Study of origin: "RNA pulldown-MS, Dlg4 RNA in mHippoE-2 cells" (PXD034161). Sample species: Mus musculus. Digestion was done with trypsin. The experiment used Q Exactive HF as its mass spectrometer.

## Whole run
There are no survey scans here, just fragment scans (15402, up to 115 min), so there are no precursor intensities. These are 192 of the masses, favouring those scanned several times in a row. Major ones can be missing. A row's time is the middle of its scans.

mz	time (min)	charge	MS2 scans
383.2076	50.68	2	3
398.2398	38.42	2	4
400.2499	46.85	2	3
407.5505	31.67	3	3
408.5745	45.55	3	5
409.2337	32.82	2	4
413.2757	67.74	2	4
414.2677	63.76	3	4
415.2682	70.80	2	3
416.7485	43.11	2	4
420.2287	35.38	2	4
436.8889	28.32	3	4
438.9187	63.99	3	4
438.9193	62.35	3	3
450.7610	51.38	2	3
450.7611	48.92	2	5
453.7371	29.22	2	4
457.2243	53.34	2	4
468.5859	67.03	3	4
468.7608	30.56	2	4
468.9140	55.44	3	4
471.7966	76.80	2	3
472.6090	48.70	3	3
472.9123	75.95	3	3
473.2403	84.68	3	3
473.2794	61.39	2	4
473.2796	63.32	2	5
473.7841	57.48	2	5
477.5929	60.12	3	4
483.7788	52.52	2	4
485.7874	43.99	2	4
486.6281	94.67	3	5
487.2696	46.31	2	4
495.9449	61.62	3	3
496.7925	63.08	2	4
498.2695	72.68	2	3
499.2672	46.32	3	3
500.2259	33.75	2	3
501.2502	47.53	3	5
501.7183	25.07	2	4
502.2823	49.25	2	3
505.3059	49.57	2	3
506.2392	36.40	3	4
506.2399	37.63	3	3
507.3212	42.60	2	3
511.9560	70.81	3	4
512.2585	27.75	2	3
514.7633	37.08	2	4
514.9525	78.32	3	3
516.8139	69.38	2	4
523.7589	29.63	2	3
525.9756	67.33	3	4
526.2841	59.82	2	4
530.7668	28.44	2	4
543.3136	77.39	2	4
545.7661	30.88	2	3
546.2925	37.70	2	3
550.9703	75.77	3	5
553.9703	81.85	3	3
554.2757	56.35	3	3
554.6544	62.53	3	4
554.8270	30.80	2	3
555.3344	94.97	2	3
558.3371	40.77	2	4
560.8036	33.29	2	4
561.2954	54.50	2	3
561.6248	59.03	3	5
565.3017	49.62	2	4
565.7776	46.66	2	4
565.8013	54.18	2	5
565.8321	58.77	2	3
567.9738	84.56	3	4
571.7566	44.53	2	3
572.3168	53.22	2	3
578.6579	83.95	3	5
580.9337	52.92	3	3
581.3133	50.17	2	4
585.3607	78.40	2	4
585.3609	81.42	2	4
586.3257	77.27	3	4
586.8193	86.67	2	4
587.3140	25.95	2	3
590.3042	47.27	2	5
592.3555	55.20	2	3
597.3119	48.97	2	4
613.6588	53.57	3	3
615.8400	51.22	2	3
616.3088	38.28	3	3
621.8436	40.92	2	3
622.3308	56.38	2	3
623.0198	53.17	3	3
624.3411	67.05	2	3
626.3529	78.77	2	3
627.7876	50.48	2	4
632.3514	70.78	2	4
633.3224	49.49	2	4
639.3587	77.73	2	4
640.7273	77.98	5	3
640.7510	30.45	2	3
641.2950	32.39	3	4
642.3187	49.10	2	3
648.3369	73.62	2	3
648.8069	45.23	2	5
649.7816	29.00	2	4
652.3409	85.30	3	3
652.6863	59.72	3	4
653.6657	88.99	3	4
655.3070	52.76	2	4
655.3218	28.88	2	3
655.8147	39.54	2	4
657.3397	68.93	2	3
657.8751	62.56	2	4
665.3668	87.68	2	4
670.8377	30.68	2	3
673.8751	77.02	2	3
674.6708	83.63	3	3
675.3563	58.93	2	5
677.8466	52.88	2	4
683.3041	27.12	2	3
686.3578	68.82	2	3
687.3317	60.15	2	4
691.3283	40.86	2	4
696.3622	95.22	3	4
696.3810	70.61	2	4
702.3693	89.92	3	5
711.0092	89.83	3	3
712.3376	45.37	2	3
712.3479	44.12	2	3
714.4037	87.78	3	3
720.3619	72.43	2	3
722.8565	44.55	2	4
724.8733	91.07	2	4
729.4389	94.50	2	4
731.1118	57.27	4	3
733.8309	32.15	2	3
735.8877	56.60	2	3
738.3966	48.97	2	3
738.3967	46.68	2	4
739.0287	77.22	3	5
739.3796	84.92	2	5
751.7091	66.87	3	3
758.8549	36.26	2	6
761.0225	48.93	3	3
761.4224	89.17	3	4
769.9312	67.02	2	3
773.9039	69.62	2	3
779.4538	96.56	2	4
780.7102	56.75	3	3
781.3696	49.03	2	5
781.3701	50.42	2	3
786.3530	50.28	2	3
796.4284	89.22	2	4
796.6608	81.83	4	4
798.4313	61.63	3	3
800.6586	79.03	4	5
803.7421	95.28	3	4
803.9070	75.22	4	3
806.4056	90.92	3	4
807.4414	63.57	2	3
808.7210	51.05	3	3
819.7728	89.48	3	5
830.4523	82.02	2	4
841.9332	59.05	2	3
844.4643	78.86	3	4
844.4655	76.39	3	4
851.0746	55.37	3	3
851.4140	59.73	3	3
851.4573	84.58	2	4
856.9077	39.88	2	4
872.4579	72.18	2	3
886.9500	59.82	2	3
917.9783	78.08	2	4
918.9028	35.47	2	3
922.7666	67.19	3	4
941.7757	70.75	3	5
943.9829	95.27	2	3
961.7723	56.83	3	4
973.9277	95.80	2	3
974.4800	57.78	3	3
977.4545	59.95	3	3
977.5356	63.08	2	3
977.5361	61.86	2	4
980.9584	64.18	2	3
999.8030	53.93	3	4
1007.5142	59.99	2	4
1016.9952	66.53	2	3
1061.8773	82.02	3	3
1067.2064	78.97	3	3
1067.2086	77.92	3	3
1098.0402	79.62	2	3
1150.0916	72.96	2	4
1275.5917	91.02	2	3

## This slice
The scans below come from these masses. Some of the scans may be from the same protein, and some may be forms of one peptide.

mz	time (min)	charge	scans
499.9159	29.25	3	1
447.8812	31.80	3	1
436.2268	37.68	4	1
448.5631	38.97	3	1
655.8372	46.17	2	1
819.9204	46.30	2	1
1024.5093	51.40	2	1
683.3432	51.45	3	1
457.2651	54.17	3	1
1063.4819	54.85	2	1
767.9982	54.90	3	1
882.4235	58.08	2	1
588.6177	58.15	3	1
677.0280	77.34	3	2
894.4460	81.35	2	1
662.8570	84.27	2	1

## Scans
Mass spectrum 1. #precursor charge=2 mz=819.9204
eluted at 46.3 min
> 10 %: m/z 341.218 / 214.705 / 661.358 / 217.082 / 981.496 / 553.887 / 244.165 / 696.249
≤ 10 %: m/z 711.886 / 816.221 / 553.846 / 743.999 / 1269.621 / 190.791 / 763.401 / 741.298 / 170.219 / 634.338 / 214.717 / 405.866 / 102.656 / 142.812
Assigned peaks: y2 244.165; y3 341.218; y13^2 661.358; y14^2 711.886; b2 217.082
Candidate: SETPGNSSSPQLLPPK
P(correct): 90%

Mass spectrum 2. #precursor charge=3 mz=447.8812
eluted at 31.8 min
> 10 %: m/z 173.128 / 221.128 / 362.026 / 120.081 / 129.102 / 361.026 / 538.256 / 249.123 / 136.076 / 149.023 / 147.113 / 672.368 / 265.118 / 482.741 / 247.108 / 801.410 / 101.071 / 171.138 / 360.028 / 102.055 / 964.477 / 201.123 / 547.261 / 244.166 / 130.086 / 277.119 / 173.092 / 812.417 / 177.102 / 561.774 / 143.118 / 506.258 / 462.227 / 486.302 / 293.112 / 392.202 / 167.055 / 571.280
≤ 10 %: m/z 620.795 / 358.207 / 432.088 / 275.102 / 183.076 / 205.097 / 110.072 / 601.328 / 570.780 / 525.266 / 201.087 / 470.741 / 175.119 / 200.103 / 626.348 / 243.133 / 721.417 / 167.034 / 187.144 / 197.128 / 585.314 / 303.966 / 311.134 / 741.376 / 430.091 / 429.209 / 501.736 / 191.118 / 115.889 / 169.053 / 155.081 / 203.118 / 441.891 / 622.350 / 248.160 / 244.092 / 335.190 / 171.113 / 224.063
Assigned peaks: y1 147.113; y2 244.166; y3 358.207; y4 486.302; y5 601.328; y6 672.368; y7 801.410; y8 964.477; y8^2 482.741; y9^2 547.261; y10^2 620.795; b2 249.123; y1-H2O 129.102; y1-NH3 130.086; y7-H2O^2 392.202; y9-H2O^2 538.256; a2 221.128; internal-ADKN 429.209; immonium E 102.055; immonium F 120.081; immonium Y 136.076
Candidate: TFEYEADKNPK
P(correct): 99%
Probable second peptide in the scan: SLEAQADKYSTK (3+), giving b2 201.123; y2 248.160; y3 335.190; y5 626.348; y6 741.376; y7 812.417

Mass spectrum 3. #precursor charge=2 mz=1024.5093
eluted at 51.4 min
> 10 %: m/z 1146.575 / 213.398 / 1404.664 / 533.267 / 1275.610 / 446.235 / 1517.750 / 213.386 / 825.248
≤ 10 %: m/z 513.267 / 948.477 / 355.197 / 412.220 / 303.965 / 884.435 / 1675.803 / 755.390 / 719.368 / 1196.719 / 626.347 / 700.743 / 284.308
Assigned peaks: y4 446.235; y5 533.267; y7 719.368; y10 948.477; y12 1146.575; y13 1275.610; y14 1404.664; y15 1517.750; y17 1675.803; b4-H2O 355.197; b5-H2O 412.220; b6-H2O 513.267; b7-H2O 626.347; b8-H2O 755.390; b9-H2O 884.435
Candidate: TGTLGTLEEPTGTASVSPSSR
P(correct): 90%

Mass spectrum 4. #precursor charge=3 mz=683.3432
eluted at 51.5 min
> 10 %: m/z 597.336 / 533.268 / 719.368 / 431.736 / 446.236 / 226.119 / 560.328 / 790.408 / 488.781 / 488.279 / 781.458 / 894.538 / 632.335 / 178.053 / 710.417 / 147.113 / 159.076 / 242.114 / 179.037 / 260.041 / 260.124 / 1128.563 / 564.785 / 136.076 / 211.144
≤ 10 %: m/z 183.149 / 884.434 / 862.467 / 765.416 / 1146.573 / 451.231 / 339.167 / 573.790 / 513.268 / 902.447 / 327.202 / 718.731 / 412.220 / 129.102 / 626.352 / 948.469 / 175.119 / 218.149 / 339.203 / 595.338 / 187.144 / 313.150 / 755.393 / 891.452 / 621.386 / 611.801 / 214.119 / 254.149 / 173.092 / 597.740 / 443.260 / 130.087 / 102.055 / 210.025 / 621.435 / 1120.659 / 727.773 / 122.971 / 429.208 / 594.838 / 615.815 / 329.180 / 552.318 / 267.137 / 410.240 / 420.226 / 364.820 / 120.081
Same neutral mass as scan 3, at another charge and at about the same time. The peaks in common include scan 3's y4, y5, y7, y10 and y12.
Assigned peaks: y1 175.119; y4 446.236; y5 533.268; y5^2 267.137; y6 632.335; y7 719.368; y8 790.408; y9 891.452; y10 948.469; y12 1146.573; y12^2 573.790; b2 159.076; b3 260.124; b9 902.447; y4-NH3 429.208; y12-H2O 1128.563; y12-H2O^2 564.785; b3-H2O 242.114; b5-H2O 412.220; b6-H2O 513.268; b7-H2O 626.352; b8-H2O 755.393; b9-H2O 884.434; internal-GTLG 329.180; immonium E 102.055
Candidate: TGTLGTLEEPTGTASVSPSSR
P(correct): 99%
Probable second peptide in the scan: ASSPQLALPGPQAK (2+), giving y1 147.113; y2 218.149; y4 443.260; y6 597.336; y7 710.417; y8 781.458; y9 894.538

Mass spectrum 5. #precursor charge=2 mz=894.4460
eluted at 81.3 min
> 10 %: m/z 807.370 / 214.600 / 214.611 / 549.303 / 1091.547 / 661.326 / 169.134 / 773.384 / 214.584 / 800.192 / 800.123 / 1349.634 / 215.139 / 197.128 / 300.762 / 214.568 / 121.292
Assigned peaks: y6 661.326; y10 1091.547; y12 1349.634; y14^2 773.384; a2 215.139
Candidate: ELPVEEALM(+15.99)VNLGSDR
P(correct): 90%

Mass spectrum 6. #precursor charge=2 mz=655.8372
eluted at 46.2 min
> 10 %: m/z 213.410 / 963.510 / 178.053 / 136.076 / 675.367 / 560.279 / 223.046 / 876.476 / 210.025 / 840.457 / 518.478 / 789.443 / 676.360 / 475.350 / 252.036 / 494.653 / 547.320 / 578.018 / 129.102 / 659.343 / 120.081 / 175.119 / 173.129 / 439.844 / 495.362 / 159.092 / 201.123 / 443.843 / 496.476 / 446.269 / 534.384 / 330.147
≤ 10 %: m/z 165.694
Assigned peaks: y1 175.119; y4 446.269; y5 547.320; y6 676.360; y7 789.443; y8 876.476; y9 963.510; b2 201.123; y6-NH3 659.343; b3-H2O 330.147; a2 173.129
Candidate: LSM(+15.99)SSLETASLR
P(correct): 99%

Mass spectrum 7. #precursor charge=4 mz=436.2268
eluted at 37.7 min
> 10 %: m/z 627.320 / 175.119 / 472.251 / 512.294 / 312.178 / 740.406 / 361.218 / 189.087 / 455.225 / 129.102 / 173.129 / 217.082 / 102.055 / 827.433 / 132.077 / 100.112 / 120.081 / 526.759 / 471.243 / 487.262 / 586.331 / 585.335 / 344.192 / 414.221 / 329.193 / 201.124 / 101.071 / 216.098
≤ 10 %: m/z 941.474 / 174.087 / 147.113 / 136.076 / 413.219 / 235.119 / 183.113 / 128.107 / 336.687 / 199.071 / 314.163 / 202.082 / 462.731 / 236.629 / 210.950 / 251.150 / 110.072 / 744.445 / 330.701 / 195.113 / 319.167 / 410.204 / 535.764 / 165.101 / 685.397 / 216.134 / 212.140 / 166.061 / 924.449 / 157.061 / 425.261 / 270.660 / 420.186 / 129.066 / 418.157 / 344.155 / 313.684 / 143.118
Assigned peaks: y1 175.119; y2 312.178; y3 425.261; y4 512.294; y5 627.320; y5^2 314.163; y6 740.406; y7 827.433; y7^2 414.221; y8 941.474; y8^2 471.243; y9^2 535.764; b2 216.134; b3 344.192; b4 472.251; b4^2 236.629; b5 585.335; b6^2 336.687; y8-NH3 924.449; y8-NH3^2 462.731; y9-H2O^2 526.759; b4-NH3 455.225; internal-LS-CO 173.129; internal-NS-CO 174.087; internal-LS-H2O 183.113; internal-SE-CO 189.087; internal-SE-H2O 199.071; internal-LS 201.124; internal-NS 202.082; internal-SQ 216.098; internal-SE 217.082; internal-LH 251.150; internal-SQQ 344.155; internal-SENS 418.157; immonium Q 101.071; immonium E 102.055; immonium H 110.072
Candidate: KSQQLSENSLDSLHR
P(correct): 99%

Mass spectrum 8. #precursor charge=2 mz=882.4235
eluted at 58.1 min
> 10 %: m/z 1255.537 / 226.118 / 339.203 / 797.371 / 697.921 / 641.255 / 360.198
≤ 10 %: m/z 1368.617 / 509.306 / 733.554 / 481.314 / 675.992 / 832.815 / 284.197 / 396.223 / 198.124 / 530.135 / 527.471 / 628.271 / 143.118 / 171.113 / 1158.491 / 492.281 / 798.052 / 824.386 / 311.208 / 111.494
Assigned peaks: y3 360.198; y7 824.386; y10 1158.491; y11 1255.537; y11^2 628.271; y12 1368.617; y14^2 797.371; b2 171.113; b4 396.223; b5 509.306; b5-NH3 492.281; a2 143.118; a5 481.314; internal-PQ-CO 198.124; internal-PQ 226.118; internal-LPQ 339.203
Candidate: GLPQLPSSC(+57.02)YSVDQGR
P(correct): 90%

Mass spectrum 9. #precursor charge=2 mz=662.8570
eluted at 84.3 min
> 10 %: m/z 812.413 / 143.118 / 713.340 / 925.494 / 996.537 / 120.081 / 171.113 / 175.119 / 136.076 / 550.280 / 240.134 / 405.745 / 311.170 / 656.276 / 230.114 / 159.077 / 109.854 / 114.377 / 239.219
Assigned peaks: y1 175.119; y4 550.280; y5 713.340; y6 812.413; y7 925.494; y8 996.537; b2 171.113; b3-H2O 240.134; b4-H2O 311.170; a2 143.118; internal-SA 159.077; internal-SAA 230.114; immonium F 120.081; immonium Y 136.076
Candidate: GISAALVYPFMR
P(correct): 99%

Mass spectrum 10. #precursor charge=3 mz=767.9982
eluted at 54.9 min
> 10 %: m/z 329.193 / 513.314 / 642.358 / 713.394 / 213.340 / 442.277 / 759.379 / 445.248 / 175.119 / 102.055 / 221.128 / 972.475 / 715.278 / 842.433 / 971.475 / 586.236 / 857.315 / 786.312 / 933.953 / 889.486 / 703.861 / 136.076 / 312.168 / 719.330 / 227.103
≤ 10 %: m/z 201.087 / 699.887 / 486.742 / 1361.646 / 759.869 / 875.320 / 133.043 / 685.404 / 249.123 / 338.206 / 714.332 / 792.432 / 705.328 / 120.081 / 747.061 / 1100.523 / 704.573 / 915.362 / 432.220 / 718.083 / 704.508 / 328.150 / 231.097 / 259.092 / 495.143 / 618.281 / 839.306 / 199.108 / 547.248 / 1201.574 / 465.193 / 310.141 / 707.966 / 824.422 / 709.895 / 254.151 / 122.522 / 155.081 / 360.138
Assigned peaks: y1 175.119; y3 329.193; y4 442.277; y5 513.314; y6 642.358; y7 713.394; y8 842.433; y9 971.475; y10 1100.523; y11 1201.574; y13^2 714.332; b2 249.123; b4 465.193; b7 875.320; y3-NH3 312.168; y8-H2O 824.422; y13-H2O^2 705.328; b7-H2O 857.315; a2 221.128; internal-PG 155.081; internal-PE-CO 199.108; internal-EA 201.087; internal-PE 227.103; internal-ET 231.097; internal-EE 259.092; internal-PET-H2O 310.141; internal-PET 328.150; internal-ETE 360.138; internal-PETEE 586.236; internal-PETEEE 715.278; immonium E 102.055; immonium F 120.081; immonium C(cam) 133.043; immonium Y 136.076; y9 M+1 972.475
Candidate: TFSEC(+57.02)SYPETEEEAEALPGR
P(correct): 99%

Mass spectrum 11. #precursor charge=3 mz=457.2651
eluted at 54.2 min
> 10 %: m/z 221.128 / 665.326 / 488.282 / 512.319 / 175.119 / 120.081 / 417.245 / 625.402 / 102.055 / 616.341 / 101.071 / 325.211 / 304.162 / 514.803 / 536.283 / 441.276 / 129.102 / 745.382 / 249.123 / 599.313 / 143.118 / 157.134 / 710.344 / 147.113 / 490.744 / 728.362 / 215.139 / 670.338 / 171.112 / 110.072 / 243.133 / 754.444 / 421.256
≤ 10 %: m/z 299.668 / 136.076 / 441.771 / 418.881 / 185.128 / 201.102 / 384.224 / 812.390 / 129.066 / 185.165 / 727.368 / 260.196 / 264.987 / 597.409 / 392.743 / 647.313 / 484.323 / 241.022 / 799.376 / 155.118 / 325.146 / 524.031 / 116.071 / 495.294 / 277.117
Assigned peaks: y1 175.119; y2 304.162; y3 417.245; y4 488.282; y5 616.341; y6 745.382; b5 512.319; b6 625.402; b7 754.444; y5-NH3 599.313; y5-H2O^2 299.668; y6-H2O 727.368; y6-NH3 728.362; b5-NH3 495.294; a5 484.323; a6 597.409; internal-LQAA 384.224; immonium Q 101.071; immonium E 102.055
Candidate: KLQAALEQALER
P(correct): 99%

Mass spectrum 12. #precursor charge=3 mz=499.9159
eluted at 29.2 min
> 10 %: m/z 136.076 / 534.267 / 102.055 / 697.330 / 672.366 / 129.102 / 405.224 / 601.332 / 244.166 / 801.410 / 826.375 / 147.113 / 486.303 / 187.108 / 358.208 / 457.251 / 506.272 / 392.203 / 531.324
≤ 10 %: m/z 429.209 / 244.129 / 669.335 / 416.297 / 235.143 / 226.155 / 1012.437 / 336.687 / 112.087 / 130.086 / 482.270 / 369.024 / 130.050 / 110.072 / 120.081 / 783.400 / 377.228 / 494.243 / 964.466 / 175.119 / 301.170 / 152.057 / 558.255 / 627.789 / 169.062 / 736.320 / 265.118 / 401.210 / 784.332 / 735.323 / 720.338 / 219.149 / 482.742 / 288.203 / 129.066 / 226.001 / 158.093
Compared with scan 2, this peptide measures about 156.10 Da heavier. Shared peaks include that scan's y2, y3, y4, y5, y6, y7, y8 and y8^2. Shifted by that mass: scan 2's b2 to 405.224 (b3 here).
Assigned peaks: y1 147.113; y2 244.166; y3 358.208; y4 486.303; y5 601.332; y5^2 301.170; y6 672.366; y6^2 336.687; y7 801.410; y7^2 401.210; y8 964.466; y8^2 482.742; b3 405.224; b4 534.267; b5 697.330; b6 826.375; b8 1012.437; b10^2 627.789; y1-H2O 129.102; y1-NH3 130.086; y2-H2O 226.155; y4-NH3^2 235.143; y7-H2O 783.400; y7-H2O^2 392.203; a3 377.228; a4 506.272; a5 669.335; parent-NH3^3 494.243; internal-DK 244.129; internal-ADKN 429.209; immonium E 102.055; immonium R-NH3 112.087; immonium F 120.081; immonium Y 136.076
Candidate: RTFEYEADKNPK
P(correct): 99%

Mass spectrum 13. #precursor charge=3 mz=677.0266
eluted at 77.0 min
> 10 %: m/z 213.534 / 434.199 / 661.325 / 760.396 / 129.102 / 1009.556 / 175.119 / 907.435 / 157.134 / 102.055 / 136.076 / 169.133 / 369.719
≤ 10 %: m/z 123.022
Assigned peaks: y1 175.119; y4 434.199; y6 661.325; y7 760.396; y8 907.435; b9 1009.556; immonium E 102.055
Candidate: LKELPVEEALM(+15.99)VNLGSDR
P(correct): 90%

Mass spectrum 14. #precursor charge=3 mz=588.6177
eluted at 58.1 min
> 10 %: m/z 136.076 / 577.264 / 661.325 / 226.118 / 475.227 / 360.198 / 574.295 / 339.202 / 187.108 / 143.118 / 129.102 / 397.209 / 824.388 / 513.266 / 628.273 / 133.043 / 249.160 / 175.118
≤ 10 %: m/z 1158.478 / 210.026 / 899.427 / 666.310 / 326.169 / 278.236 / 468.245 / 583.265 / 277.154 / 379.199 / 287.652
Same neutral mass as scan 8, at another charge and at about the same time. Recurring here: that scan's y3, y7, y10 and y11^2.
Assigned peaks: y1 175.118; y3 360.198; y4 475.227; y5 574.295; y5^2 287.652; y6 661.325; y7 824.388; y10 1158.478; y11^2 628.273; b4-NH3 379.199; a2 143.118; internal-SV 187.108; internal-PQ 226.118; internal-LPQ 339.202; immonium C(cam) 133.043; immonium Y 136.076
Candidate: GLPQLPSSC(+57.02)YSVDQGR
P(correct): 99%

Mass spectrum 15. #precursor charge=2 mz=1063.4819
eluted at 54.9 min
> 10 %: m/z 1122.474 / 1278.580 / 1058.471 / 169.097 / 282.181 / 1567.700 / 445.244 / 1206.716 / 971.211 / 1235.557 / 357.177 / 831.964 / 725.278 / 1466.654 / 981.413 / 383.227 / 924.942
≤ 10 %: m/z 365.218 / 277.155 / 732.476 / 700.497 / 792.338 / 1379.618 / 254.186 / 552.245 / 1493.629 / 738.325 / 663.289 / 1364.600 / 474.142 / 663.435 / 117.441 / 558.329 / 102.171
Assigned peaks: y5 552.245; y10 1122.474; y11 1235.557; y12 1364.600; b3 357.177; y10-CH4SO 1058.471; y13-H2O^2 738.325
Candidate: VEQYLEELPDTEQSGM(+15.99)NK
P(correct): 90%
Probable second peptide in the scan: YLPAITSTPTVNENDSSTSK (2+), giving b2 277.155; b4 445.244; b5 558.329; y9 981.413; y12 1278.580; y14 1466.654; y15 1567.700

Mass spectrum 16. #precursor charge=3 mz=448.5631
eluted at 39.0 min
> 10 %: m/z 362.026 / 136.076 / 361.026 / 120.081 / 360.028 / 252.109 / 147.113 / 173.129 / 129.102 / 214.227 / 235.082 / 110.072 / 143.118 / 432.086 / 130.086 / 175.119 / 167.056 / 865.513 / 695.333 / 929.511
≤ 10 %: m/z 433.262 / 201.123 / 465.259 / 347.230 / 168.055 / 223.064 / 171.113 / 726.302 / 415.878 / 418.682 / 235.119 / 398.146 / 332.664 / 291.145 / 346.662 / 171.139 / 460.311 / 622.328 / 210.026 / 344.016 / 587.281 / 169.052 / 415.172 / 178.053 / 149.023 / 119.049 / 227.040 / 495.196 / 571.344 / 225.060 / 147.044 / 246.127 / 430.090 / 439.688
Assigned peaks: y1 147.113; y3 347.230; y4 460.311; y8 929.511; y8^2 465.259; b3 415.172; y1-H2O 129.102; y1-NH3 130.086; y5-NH3 571.344; y8-CH4SO 865.513; y8-CH4SO^2 433.262; b3-NH3 398.146; b4-NH3 495.196; immonium H 110.072; immonium Y 136.076
Candidate: YNHPPM(+15.99)QLSLK
P(correct): 90%

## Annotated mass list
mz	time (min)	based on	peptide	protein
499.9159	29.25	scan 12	RTFEYEADKNPK	Dennd2b
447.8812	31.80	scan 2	TFEYEADKNPK	Dennd2b
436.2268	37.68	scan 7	KSQQLSENSLDSLHR	Dennd2b
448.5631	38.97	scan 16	YNHPPM(+15.99)QLSLK	Dennd2b
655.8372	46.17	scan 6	LSM(+15.99)SSLETASLR	Dennd2b
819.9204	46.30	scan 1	SETPGNSSSPQLLPPK	Dennd2b
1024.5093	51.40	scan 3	TGTLGTLEEPTGTASVSPSSR	Dennd2b
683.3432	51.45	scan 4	TGTLGTLEEPTGTASVSPSSR	Dennd2b
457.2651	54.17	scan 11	KLQAALEQALER	Dennd2b
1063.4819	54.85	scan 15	VEQYLEELPDTEQSGM(+15.99)NK	Dennd2b
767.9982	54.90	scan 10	TFSEC(+57.02)SYPETEEEAEALPGR	Dennd2b
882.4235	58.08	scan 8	GLPQLPSSC(+57.02)YSVDQGR	Dennd2b
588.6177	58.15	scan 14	GLPQLPSSC(+57.02)YSVDQGR	Dennd2b
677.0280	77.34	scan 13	LKELPVEEALM(+15.99)VNLGSDR	Dennd2b
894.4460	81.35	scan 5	ELPVEEALM(+15.99)VNLGSDR	Dennd2b
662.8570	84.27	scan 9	GISAALVYPFMR	Dennd2b

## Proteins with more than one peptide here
- Scans 1, 2, 3, 4, 5, 6, 7, 8, 9, 10, 11, 12, 13, 14, 15 and 16: 14 peptides of DENN domain-containing protein 2B (Dennd2b, Q924W7). These scans cover residues 228-247, 296-311, 314-334, 359-374, 389-400, 511-525, 534-544, 633-644, 817-828, 956-973, 988-999 and 1101-1118 of its 1134 residues.